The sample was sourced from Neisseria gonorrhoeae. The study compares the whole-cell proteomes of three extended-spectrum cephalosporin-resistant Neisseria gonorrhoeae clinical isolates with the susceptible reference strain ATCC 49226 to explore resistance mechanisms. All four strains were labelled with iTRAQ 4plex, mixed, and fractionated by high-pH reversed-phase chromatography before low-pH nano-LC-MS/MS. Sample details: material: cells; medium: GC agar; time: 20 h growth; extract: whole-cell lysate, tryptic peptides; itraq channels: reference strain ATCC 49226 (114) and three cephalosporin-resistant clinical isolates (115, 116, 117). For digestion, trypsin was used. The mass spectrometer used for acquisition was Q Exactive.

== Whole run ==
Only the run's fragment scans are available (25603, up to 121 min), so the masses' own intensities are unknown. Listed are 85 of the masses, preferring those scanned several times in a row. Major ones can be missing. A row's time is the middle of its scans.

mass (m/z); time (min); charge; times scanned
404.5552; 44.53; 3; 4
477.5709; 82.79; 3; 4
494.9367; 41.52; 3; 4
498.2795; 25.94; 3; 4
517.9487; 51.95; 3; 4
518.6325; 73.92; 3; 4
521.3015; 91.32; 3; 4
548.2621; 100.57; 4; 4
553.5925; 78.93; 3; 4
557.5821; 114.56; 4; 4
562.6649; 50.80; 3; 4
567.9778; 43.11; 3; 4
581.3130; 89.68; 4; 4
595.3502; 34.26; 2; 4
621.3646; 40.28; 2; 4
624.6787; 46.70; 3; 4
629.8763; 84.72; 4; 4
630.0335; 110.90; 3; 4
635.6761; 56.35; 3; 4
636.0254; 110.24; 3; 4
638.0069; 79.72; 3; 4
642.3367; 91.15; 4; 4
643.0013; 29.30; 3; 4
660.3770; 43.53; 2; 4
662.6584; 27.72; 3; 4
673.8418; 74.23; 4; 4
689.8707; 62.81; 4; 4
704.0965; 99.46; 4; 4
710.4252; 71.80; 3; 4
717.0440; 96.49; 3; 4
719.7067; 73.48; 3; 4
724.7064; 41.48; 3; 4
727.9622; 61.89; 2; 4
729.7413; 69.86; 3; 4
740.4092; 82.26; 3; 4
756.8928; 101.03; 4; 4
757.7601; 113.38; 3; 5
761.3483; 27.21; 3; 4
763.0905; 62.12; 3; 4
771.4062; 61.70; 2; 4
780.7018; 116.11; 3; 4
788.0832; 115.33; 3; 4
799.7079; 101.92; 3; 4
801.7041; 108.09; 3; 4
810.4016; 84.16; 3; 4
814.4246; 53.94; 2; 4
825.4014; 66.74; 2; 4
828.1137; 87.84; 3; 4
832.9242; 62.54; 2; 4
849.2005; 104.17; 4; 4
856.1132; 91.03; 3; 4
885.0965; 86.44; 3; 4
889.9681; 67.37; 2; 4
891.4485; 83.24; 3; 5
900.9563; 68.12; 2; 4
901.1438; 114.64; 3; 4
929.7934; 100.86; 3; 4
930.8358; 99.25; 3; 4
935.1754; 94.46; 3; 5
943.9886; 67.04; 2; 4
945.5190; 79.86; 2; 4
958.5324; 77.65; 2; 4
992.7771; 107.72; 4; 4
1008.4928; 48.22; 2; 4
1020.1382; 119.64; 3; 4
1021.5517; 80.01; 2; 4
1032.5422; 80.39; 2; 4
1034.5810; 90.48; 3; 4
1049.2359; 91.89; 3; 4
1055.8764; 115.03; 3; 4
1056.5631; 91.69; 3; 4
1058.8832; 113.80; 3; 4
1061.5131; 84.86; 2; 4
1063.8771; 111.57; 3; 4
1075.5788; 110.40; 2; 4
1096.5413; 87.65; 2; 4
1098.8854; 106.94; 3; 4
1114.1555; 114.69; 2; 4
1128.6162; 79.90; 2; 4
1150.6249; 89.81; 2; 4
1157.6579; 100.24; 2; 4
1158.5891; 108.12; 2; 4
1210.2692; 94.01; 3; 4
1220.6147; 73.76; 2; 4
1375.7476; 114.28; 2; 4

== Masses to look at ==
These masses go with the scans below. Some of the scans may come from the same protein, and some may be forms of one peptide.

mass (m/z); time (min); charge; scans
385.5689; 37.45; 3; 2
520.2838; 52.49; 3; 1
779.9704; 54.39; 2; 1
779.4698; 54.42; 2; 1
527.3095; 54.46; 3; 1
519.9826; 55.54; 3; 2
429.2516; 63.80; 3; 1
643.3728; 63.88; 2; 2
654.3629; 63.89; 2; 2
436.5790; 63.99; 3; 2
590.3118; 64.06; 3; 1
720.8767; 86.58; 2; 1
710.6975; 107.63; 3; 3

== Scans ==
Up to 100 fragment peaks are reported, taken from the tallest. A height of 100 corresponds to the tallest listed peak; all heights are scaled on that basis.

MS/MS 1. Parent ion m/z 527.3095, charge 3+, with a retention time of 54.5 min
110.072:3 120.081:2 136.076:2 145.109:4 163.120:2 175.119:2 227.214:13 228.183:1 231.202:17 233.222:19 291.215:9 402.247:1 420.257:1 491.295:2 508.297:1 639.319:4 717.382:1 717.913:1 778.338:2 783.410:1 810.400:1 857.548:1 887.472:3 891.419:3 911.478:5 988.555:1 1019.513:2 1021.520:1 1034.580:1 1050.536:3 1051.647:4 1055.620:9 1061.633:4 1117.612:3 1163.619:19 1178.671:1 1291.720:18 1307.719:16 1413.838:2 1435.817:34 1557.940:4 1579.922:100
First choice: unassigned

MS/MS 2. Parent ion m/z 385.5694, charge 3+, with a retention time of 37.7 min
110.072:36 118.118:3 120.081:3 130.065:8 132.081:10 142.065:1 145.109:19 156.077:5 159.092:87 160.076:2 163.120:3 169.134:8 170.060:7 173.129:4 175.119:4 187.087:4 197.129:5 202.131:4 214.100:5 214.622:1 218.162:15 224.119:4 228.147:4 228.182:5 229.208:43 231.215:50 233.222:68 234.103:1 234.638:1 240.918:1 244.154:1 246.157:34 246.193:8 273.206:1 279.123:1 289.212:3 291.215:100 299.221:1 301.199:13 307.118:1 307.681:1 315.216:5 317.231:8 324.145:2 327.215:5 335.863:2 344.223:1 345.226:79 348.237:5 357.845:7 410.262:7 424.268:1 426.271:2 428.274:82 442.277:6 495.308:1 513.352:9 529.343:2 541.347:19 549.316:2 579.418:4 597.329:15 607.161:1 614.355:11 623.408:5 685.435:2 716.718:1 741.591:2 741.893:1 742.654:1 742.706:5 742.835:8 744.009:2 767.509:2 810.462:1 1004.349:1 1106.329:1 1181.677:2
First choice: [+144.1021]-TVPVWHK[+144.1021]
Estimated confidence: near certain
Source protein: oligopeptidase A (prlC, A0AB74EDU3)
Interpreted peaks:
  110.072 H immonium
  145.109 cleaved tag
  159.092 W immonium
  169.134 internal VP-28
  197.129 internal VP
  218.162 a1
  246.157 b1
  273.206 y1-18
  291.215 y1
  307.681 y3^2
  317.231 a2
  324.145 internal WH
  327.215 b2-18
  345.226 b2
  410.262 y2-18
  424.268 b3-18
  428.274 y2
  442.277 b3
  513.352 a4
  541.347 b4
  597.329 y3-17
  614.355 y3

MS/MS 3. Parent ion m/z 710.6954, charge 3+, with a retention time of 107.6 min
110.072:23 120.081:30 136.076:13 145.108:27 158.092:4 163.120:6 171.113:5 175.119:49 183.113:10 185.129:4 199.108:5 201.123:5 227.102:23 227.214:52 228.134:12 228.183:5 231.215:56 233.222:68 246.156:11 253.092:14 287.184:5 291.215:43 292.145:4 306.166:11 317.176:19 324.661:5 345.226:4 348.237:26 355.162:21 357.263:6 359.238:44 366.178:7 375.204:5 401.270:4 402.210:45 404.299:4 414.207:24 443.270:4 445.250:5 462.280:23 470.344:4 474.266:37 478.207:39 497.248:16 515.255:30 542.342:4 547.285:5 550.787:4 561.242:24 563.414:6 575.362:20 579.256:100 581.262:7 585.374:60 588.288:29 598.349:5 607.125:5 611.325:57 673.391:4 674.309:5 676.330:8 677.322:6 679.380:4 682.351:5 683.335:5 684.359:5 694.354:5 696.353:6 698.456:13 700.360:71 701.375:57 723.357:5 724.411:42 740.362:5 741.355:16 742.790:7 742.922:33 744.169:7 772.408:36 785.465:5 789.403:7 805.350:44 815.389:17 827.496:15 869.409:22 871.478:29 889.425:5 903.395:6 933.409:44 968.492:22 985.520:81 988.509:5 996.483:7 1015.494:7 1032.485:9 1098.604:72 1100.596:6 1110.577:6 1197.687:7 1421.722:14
First choice: [+144.1021]-M[+15.9949]ADTPEQVLNFLHDLAR
Estimated confidence: near certain
Source protein: oligopeptidase A (prlC, A0AB74EDU3)
Interpreted peaks:
  110.072 H immonium
  120.081 F immonium
  145.108 cleaved tag
  158.092 y1-17
  171.113 internal TP-28
  175.119 y1
  185.129 internal LA
  199.108 internal TP
  227.102 internal PE
  228.134 internal QV
  246.156 y2
  253.092 internal HD
  292.145 b1
  306.166 y5^2
  355.162 internal PEQ
  359.238 y3
  366.178 internal LHD
  375.204 internal LNF
  414.207 b3-64
  474.266 y4
  478.207 b3
  515.255 b4-64
  561.242 b4-18
  579.256 b4
  611.325 y5
  724.411 y6
  741.355 b6-64
  805.350 b6
  869.409 b7-64
  871.478 y7
  933.409 b7
  968.492 y8-17
  985.520 y8
  1032.485 b8
  1098.604 y9
Likely also present: [+144.1021]-AADWIALEEAM[+15.9949]ENGNILSGIINGK[+144.1021] [z=4] - b2 287.184, y1 291.215, y2 348.237, b3 402.210, y3 462.280, y4 575.362, b4 588.288, b5 701.375, b6 772.408

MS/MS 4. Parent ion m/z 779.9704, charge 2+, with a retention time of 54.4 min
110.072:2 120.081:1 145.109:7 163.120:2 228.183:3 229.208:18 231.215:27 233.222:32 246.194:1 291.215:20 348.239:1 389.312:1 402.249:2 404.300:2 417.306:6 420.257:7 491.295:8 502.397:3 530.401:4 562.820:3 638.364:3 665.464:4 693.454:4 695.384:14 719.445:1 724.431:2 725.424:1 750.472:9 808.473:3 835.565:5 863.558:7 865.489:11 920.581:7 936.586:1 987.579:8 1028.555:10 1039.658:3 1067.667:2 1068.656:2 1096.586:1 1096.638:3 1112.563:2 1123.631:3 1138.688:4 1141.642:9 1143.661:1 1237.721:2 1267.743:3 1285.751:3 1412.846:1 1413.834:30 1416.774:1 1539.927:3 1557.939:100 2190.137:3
First choice: [+144.1021]-K[+144.1021]LYGIGFAEK[+144.1021] as its M+1 isotope
Estimated confidence: near certain
Source protein: oligopeptidase A (prlC, A0AB74EDU3)
Interpreted peaks:
  120.081 F immonium
  145.109 cleaved tag
  291.215 y1
  389.312 a1
  402.249 y2-18
  417.306 b1
  420.257 y2
  491.295 y3
  502.397 a2
  638.364 y4
  665.464 a3
  693.454 b3
  695.384 y5
  750.472 b4
  808.473 y6
  835.565 a5
  863.558 b5
  865.489 y7
  920.581 b6
  1028.555 y8
  1123.631 y9-18
  1138.688 b8
  1141.642 y9
  1267.743 b9
  1557.939 prec

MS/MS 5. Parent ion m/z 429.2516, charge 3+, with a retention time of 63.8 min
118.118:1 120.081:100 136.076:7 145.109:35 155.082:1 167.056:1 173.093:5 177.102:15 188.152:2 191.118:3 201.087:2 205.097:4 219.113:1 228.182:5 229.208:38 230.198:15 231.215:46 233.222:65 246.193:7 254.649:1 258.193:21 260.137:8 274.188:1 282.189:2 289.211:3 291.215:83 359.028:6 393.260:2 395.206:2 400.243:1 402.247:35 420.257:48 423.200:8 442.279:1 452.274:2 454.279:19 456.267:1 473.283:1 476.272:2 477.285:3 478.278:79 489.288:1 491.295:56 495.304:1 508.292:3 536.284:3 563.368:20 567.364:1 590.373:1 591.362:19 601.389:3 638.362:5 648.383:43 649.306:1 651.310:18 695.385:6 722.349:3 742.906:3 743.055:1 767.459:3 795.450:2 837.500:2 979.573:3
First choice: [+144.1021]-LYGIGFAEK[+144.1021]
Estimated confidence: near certain
Source protein: oligopeptidase A (prlC, A0AB74EDU3)
Interpreted peaks:
  120.081 F immonium
  136.076 Y immonium
  145.109 cleaved tag
  173.093 internal AE-28
  177.102 internal GF-28
  191.118 internal FA-28
  201.087 internal AE
  205.097 internal GF
  219.113 internal FA
  230.198 a1
  258.193 b1
  274.188 y1-17
  291.215 y1
  393.260 a2
  402.247 y2-18
  420.257 y2
  473.283 y3-18
  478.278 b3
  491.295 y3
  563.368 a4
  591.362 b4
  638.362 y4
  648.383 b5
  695.385 y5
  767.459 a6
  795.450 b6

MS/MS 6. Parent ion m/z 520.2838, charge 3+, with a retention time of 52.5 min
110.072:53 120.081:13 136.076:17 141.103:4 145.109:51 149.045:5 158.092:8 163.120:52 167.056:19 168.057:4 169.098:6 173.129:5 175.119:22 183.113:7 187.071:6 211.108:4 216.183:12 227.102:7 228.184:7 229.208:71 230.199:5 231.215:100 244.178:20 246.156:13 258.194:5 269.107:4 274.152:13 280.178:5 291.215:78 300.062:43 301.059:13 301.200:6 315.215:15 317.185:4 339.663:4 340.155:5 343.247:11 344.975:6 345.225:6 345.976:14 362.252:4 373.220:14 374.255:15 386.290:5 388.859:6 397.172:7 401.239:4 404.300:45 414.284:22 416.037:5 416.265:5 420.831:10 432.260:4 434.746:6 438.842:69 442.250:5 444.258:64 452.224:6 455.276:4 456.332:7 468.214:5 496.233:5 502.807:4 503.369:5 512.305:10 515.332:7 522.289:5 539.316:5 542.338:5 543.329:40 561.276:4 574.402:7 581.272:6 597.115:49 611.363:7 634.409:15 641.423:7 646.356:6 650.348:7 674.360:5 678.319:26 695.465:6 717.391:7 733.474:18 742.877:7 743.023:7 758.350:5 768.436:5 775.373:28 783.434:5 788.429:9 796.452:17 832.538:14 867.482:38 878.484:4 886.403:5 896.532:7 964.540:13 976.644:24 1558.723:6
First choice: [+144.1021]-EVAVIQPPEYNR
Estimated confidence: near certain
Source protein: oligopeptidase A (prlC, A0AB74EDU3)
Interpreted peaks:
  136.076 Y immonium
  145.109 cleaved tag
  158.092 y1-17
  175.119 y1
  246.156 a1
  274.152 b1
  339.663 y5^2
  345.225 a2
  373.220 b2
  416.265 a3
  444.258 b3
  452.224 y3
  515.332 a4
  543.329 b4
  581.272 y4
  678.319 y5
  758.350 y6-17
  775.373 y6
  886.403 y7-17

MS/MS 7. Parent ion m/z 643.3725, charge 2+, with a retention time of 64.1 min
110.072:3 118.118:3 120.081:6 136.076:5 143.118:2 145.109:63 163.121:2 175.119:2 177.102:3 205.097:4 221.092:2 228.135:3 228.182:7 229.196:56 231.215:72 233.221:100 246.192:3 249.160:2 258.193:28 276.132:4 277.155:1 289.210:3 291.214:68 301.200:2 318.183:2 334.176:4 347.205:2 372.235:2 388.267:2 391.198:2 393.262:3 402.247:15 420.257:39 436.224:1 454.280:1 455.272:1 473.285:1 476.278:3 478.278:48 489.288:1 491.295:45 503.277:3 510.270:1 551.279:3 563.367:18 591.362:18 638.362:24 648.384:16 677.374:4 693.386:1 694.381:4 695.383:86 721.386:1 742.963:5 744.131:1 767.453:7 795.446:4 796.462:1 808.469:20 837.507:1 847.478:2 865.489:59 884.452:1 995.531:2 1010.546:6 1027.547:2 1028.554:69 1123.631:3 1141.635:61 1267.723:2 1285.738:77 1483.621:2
Same neutral mass as scan 5, at another charge and at about the same time. The peaks in common include that scan's b4, b5, b6, y1, y2, y3, y4 and y5.
First choice: [+144.1021]-LYGIGFAEK[+144.1021]
Estimated confidence: near certain
Source protein: oligopeptidase A (prlC, A0AB74EDU3)
Interpreted peaks:
  120.081 F immonium
  136.076 Y immonium
  145.109 cleaved tag
  177.102 internal GF-28
  205.097 internal GF
  221.092 internal YG
  228.135 internal GIG
  258.193 b1
  276.132 internal GFA
  291.214 y1
  318.183 internal IGF
  334.176 internal YGI
  391.198 internal YGIG
  393.262 a2
  402.247 y2-18
  420.257 y2
  473.285 y3-18
  478.278 b3
  491.295 y3
  563.367 a4
  591.362 b4
  638.362 y4
  648.384 b5
  677.374 y5-18
  695.383 y5
  767.453 a6
  795.446 b6
  808.469 y6
  847.478 y7-18
  865.489 y7
  995.531 b8
  1010.546 y8-18
  1028.554 y8
  1285.738 prec

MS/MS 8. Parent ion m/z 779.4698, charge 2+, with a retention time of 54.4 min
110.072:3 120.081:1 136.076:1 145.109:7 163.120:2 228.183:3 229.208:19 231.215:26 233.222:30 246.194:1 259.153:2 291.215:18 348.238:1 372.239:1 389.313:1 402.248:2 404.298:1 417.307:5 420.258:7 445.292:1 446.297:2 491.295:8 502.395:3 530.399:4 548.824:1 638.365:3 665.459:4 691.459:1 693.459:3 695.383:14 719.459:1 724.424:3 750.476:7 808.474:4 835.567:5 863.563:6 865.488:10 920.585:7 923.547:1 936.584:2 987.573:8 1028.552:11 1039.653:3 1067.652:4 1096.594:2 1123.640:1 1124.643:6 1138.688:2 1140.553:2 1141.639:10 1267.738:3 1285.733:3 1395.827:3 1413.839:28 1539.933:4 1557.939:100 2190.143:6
Relative to scan 5, the neutral mass is about 272.19 Da heavier. Shared peaks include that scan's y1, y2, y3, y4 and y5. Moved by the same mass: that scan's b3 to 750.476 (b4 here), b4 to 863.563 (b5 here), b5 to 920.585 (b6 here), b6 to 1067.652 (b7 here).
First choice: [+144.1021]-K[+144.1021]LYGIGFAEK[+144.1021]
Estimated confidence: near certain
Source protein: oligopeptidase A (prlC, A0AB74EDU3)
Interpreted peaks:
  120.081 F immonium
  136.076 Y immonium
  145.109 cleaved tag
  291.215 y1
  389.313 a1
  402.248 y2-18
  417.307 b1
  420.258 y2
  491.295 y3
  502.395 a2
  530.399 b2
  638.365 y4
  665.459 a3
  693.459 b3
  695.383 y5
  750.476 b4
  808.474 y6
  835.567 a5
  863.563 b5
  865.488 y7
  920.585 b6
  1028.552 y8
  1039.653 a7
  1067.652 b7
  1123.640 y9-18
  1138.688 b8
  1141.639 y9
  1267.738 b9
  1557.939 prec

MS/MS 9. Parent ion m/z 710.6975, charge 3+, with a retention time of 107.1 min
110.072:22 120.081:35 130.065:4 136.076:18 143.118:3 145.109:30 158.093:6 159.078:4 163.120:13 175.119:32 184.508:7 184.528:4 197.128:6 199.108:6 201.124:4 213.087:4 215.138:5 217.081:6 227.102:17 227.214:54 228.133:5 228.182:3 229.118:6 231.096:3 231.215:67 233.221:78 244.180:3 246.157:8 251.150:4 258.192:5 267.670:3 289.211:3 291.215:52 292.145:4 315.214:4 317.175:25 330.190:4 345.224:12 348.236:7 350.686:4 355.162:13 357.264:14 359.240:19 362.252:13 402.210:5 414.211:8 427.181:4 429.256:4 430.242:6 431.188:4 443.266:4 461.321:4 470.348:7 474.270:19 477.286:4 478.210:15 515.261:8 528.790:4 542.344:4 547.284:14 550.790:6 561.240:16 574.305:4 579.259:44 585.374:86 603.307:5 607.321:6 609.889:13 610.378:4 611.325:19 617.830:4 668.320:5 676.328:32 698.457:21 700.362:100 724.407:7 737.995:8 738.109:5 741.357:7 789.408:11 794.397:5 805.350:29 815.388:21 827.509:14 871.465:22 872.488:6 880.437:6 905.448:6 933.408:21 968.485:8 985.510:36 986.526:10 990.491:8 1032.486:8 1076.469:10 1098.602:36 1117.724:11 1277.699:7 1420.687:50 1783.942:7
The same precursor as scan 3. The peaks in common include that scan's y2, y3, y4, y5, y6, y7, y8 and y9.
First choice: [+144.1021]-M[+15.9949]ADTPEQVLNFLHDLAR
Estimated confidence: near certain
Source protein: oligopeptidase A (prlC, A0AB74EDU3)
Interpreted peaks:
  110.072 H immonium
  120.081 F immonium
  145.109 cleaved tag
  158.093 y1-17
  175.119 y1
  246.157 y2
  292.145 b1
  355.162 internal PEQ
  359.240 y3
  414.211 b3-64
  474.270 y4
  478.210 b3
  515.261 b4-64
  561.240 b4-18
  579.259 b4
  611.325 y5
  724.407 y6
  741.357 b6-64
  805.350 b6
  871.465 y7
  933.408 b7
  968.485 y8-17
  985.510 y8
  1032.486 b8
  1098.602 y9

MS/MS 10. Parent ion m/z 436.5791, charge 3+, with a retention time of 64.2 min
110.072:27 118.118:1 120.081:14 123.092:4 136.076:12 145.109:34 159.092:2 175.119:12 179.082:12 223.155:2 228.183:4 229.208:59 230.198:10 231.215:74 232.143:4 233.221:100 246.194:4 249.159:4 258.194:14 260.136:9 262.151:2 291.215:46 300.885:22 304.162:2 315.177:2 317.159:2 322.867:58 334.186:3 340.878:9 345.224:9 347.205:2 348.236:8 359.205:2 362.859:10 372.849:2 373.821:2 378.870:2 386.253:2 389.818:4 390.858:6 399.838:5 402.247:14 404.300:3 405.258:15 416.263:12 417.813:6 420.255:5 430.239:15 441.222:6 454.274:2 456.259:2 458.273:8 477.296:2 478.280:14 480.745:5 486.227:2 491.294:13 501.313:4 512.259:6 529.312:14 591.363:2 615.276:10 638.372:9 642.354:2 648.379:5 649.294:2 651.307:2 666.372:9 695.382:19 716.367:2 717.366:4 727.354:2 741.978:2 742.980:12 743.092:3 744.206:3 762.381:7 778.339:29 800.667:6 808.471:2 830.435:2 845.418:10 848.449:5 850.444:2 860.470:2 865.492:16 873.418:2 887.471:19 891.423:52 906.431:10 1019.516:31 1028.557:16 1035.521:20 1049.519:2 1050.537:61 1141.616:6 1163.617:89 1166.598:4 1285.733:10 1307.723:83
First choice: not identified

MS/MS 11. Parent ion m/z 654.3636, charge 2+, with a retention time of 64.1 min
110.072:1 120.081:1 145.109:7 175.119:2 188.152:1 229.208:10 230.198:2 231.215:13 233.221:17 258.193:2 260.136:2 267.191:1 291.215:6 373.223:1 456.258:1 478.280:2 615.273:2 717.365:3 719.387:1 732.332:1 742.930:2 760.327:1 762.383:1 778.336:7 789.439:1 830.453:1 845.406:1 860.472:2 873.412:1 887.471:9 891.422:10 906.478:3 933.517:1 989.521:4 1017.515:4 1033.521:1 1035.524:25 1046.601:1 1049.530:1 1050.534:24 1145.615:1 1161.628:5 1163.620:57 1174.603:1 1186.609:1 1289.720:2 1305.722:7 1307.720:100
Compared with scan 5, the neutral mass is about 21.98 Da heavier. Shared peaks include that scan's b1, b3 and y1. Shifted by that mass: that scan's y5 to 717.365.
First choice: [+144.1021]-LYGIGFAEK[+144.1021] plus a sodium ion in place of a proton (+21.982 Da), site not determined
Estimated confidence: very likely
Source protein: oligopeptidase A (prlC, A0AB74EDU3)
Interpreted peaks:
  120.081 F immonium
  145.109 cleaved tag
  230.198 a1
  258.193 b1
  291.215 y1
  478.280 b3
  717.365 y5
  830.453 y6
  887.471 y7
  989.521 a8
  1017.515 b8
  1050.534 y8
  1307.720 prec

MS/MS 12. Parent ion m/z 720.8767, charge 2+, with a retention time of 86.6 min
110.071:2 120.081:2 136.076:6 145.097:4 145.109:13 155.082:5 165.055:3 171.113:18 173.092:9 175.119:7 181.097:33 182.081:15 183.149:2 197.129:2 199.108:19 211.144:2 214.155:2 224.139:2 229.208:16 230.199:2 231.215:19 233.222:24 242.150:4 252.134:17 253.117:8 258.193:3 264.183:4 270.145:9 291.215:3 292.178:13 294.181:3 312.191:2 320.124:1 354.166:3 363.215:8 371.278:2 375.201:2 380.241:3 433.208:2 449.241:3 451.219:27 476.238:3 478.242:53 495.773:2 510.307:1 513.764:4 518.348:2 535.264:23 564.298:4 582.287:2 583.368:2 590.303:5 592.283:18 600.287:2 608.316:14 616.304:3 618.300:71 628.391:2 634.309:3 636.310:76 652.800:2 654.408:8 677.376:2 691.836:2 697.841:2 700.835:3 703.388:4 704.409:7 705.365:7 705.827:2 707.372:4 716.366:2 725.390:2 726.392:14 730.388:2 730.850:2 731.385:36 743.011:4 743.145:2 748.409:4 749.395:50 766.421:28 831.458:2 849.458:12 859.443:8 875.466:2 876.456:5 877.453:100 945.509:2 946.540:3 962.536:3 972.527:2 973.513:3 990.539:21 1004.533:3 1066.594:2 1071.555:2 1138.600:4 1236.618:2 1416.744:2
First choice: [+144.1021]-FADGTLQLPTAY
Estimated confidence: near certain
Source protein: oligopeptidase A (prlC, A0AB74EDU3)
Interpreted peaks:
  120.081 F immonium
  136.076 Y immonium
  145.097 internal TA-28
  145.109 cleaved tag
  155.082 internal TA-18
  171.113 internal PT-28
  173.092 internal TA
  181.097 internal PT-18
  182.081 y1
  183.149 internal LP-28
  199.108 internal PT
  211.144 internal LP
  214.155 internal LQ-28
  242.150 internal LQ
  252.134 internal PTA-18
  253.117 y2
  264.183 a1
  270.145 internal PTA
  292.178 b1
  294.181 internal LPT-18
  312.191 internal LPT
  354.166 y3
  363.215 b2
  433.208 y4-18
  451.219 y4
  478.242 b3
  535.264 b4
  564.298 y5
  608.316 a5
  618.300 b5-18
  636.310 b5
  731.385 b6-18
  749.395 b6
  849.458 a7
  859.443 b7-18
  877.453 b7
  945.509 y9-18
  962.536 a8
  972.527 b8-18
  973.513 b8-17
  990.539 b8

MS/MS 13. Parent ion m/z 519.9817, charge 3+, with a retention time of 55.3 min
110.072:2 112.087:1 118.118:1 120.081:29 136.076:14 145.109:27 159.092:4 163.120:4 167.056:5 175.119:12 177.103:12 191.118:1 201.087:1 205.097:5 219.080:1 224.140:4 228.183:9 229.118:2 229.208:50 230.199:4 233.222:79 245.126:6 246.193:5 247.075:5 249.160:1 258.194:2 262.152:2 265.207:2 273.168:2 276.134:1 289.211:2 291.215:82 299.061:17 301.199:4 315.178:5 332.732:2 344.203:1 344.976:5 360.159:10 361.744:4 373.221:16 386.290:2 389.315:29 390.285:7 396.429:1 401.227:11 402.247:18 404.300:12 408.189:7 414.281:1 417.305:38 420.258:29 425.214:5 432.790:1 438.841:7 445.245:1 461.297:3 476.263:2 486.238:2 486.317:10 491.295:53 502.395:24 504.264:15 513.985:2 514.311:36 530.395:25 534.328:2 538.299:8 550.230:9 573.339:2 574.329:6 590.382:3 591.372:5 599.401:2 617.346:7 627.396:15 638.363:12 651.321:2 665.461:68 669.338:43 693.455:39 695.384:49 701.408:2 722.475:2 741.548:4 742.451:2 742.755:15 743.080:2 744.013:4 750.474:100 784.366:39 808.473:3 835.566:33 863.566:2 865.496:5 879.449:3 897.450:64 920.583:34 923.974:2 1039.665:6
Same neutral mass as scan 8, in a different charge state. The peaks in common include scan 8's b6, y1, y2, y3, y4, y5, y6 and y7.
First choice: [+144.1021]-K[+144.1021]LYGIGFAEK[+144.1021]
Estimated confidence: near certain
Source protein: oligopeptidase A (prlC, A0AB74EDU3)
Interpreted peaks:
  120.081 F immonium
  136.076 Y immonium
  145.109 cleaved tag
  177.103 internal GF-28
  201.087 internal AE
  205.097 internal GF
  276.134 internal GFA
  291.215 y1
  389.315 a1
  402.247 y2-18
  417.305 b1
  420.258 y2
  491.295 y3
  502.395 a2
  513.985 prec-18^3
  514.311 prec-17^3
  530.395 b2
  534.328 b7^2
  638.363 y4
  665.461 a3
  693.455 b3
  695.384 y5
  750.474 b4
  808.473 y6
  835.566 a5
  863.566 b5
  865.496 y7
  920.583 b6

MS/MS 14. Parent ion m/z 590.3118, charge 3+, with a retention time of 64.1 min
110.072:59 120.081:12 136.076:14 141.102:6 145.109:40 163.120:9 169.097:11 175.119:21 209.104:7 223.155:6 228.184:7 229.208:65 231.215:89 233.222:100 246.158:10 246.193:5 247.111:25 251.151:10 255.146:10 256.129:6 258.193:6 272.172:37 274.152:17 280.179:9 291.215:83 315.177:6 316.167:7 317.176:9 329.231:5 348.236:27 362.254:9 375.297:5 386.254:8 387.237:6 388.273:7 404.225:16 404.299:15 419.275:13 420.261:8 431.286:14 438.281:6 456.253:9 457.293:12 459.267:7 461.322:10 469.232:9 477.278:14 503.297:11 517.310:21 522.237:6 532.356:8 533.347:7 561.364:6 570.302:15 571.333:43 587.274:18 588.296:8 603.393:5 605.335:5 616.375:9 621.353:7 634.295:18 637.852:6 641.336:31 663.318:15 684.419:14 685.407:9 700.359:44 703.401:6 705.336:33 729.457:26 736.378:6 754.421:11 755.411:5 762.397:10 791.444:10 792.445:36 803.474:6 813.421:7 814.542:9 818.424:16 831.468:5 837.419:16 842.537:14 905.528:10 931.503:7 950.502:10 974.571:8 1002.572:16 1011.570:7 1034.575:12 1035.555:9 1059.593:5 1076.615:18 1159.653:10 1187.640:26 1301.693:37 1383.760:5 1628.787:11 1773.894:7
First choice: [+144.1021]-M[+15.9949]IDNALLHLGEEPR as its M+1 isotope
Estimated confidence: near certain
Source protein: oligopeptidase A (prlC, A0AB74EDU3)
Interpreted peaks:
  110.072 H immonium
  145.109 cleaved tag
  175.119 y1
  255.146 y2-17
  272.172 y2
  570.302 b4-64
  587.274 y5
  634.295 b4
  641.336 b5-64
  700.359 y6
  705.336 b5
  754.421 b6-64
  818.424 b6
  837.419 y7
  931.503 b7
  950.502 y8

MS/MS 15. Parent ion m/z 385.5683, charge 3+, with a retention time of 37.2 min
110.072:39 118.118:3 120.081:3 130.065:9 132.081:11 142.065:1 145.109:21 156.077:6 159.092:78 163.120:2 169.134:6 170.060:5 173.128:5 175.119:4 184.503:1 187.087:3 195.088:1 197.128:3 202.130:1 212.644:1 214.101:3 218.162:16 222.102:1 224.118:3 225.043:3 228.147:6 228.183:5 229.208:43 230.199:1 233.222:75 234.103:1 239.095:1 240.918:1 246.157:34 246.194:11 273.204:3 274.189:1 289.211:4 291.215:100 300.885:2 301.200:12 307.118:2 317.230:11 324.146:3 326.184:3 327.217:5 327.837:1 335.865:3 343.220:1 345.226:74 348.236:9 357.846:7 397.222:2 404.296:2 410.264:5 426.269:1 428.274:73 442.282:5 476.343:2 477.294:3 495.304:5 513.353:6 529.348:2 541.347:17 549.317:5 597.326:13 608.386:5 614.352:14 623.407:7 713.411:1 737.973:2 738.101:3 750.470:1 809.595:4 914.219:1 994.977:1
Same precursor as scan 2. The peaks in common include scan 2's b1, b2, b3, b4, y1, y2 and y3.
First choice: [+144.1021]-TVPVWHK[+144.1021]
Estimated confidence: near certain
Source protein: oligopeptidase A (prlC, A0AB74EDU3)
Interpreted peaks:
  110.072 H immonium
  145.109 cleaved tag
  159.092 W immonium
  169.134 internal VP-28
  197.128 internal VP
  218.162 a1
  246.157 b1
  273.204 y1-18
  274.189 y1-17
  291.215 y1
  317.230 a2
  324.146 internal WH
  327.217 b2-18
  345.226 b2
  410.264 y2-18
  428.274 y2
  442.282 b3
  513.353 a4
  541.347 b4
  597.326 y3-17
  614.352 y3

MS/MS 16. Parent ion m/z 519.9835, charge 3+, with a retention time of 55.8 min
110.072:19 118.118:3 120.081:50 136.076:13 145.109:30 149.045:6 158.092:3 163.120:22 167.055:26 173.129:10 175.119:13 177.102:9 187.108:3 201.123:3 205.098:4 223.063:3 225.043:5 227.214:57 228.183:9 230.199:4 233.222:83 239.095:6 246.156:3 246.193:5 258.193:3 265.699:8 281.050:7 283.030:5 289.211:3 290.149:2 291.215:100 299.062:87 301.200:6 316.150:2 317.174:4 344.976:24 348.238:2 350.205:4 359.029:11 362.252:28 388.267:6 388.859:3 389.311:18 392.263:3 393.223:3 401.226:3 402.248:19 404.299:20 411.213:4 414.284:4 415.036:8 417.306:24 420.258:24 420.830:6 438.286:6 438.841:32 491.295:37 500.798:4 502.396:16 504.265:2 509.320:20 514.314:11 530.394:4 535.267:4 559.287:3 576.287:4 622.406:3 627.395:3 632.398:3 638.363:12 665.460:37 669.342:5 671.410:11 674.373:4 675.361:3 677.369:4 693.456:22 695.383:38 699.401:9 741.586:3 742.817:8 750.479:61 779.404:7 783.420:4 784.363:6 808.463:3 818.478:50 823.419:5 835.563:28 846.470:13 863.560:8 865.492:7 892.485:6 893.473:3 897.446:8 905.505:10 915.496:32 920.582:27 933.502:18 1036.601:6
Same neutral mass as scan 8, in a different charge state. Shared peaks include scan 8's b6, y1, y2, y3, y4, y5, y6 and y7.
First choice: [+144.1021]-K[+144.1021]LYGIGFAEK[+144.1021]
Estimated confidence: near certain
Source protein: oligopeptidase A (prlC, A0AB74EDU3)
Interpreted peaks:
  120.081 F immonium
  136.076 Y immonium
  145.109 cleaved tag
  265.699 b2^2
  291.215 y1
  389.311 a1
  402.248 y2-18
  417.306 b1
  420.258 y2
  491.295 y3
  502.396 a2
  514.314 prec-17^3
  530.394 b2
  638.363 y4
  665.460 a3
  677.369 y5-18
  693.456 b3
  695.383 y5
  750.479 b4
  808.463 y6
  835.563 a5
  863.560 b5
  865.492 y7
  920.582 b6

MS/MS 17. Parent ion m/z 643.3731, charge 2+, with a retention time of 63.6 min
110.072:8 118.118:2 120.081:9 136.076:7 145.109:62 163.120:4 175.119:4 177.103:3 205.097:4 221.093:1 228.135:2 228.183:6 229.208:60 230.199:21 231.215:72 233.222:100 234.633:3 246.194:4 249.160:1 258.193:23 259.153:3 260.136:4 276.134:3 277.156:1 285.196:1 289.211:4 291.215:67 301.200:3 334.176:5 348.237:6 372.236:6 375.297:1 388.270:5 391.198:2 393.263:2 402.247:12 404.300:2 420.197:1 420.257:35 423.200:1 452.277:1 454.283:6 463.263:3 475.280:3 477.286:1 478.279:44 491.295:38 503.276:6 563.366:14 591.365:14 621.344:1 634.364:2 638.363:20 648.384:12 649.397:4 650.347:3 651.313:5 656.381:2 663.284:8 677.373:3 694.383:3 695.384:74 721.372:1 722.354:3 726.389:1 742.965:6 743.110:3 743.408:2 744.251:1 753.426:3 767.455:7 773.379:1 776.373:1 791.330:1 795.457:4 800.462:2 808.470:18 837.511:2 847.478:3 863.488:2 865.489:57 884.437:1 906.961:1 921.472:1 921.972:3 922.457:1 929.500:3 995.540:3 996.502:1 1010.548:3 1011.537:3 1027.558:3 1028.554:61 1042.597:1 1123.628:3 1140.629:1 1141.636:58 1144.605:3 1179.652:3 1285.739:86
The same precursor as scan 7. The peaks in common include that scan's y1, y2, y3, y4, y5, y6, y7 and y8.
First choice: [+144.1021]-LYGIGFAEK[+144.1021]
Estimated confidence: near certain
Source protein: oligopeptidase A (prlC, A0AB74EDU3)
Interpreted peaks:
  120.081 F immonium
  136.076 Y immonium
  145.109 cleaved tag
  177.103 internal GF-28
  205.097 internal GF
  221.093 internal YG
  228.135 internal GIG
  230.199 a1
  258.193 b1
  276.134 internal GFA
  291.215 y1
  334.176 internal YGI
  391.198 internal YGIG
  393.263 a2
  402.247 y2-18
  420.257 y2
  478.279 b3
  491.295 y3
  563.366 a4
  591.365 b4
  634.364 prec-18^2
  638.363 y4
  648.384 b5
  677.373 y5-18
  695.384 y5
  767.455 a6
  795.457 b6
  808.470 y6
  847.478 y7-18
  865.489 y7
  995.540 b8
  1010.548 y8-18
  1011.537 y8-17
  1028.554 y8
  1285.739 prec

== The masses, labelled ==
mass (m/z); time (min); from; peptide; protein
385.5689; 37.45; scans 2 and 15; [+144.1021]-TVPVWHK[+144.1021]; prlC
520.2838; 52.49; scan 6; [+144.1021]-EVAVIQPPEYNR; prlC
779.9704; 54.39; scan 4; [+144.1021]-K[+144.1021]LYGIGFAEK[+144.1021] as its M+1 isotope; prlC
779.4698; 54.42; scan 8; [+144.1021]-K[+144.1021]LYGIGFAEK[+144.1021]; prlC
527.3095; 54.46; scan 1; no label; -
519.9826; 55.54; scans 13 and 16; [+144.1021]-K[+144.1021]LYGIGFAEK[+144.1021]; prlC
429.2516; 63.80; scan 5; [+144.1021]-LYGIGFAEK[+144.1021]; prlC
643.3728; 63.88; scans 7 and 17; [+144.1021]-LYGIGFAEK[+144.1021]; prlC
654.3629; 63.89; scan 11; [+144.1021]-LYGIGFAEK[+144.1021] plus a sodium ion in place of a proton (+21.982 Da), site not determined; prlC
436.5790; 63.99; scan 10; no label; -
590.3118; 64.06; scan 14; [+144.1021]-M[+15.9949]IDNALLHLGEEPR as its M+1 isotope; prlC
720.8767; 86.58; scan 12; [+144.1021]-FADGTLQLPTAY; prlC
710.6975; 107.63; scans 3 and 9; [+144.1021]-M[+15.9949]ADTPEQVLNFLHDLAR; prlC

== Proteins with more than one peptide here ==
- Scans 2, 3, 4, 5, 6, 7, 8, 9, 11, 12, 13, 14, 15, 16 and 17: 7 peptides of oligopeptidase A (prlC, A0AB74EDU3). These scans cover residues 1-14, 286-302, 371-387, 429-440 and 580-591 of its 678 residues.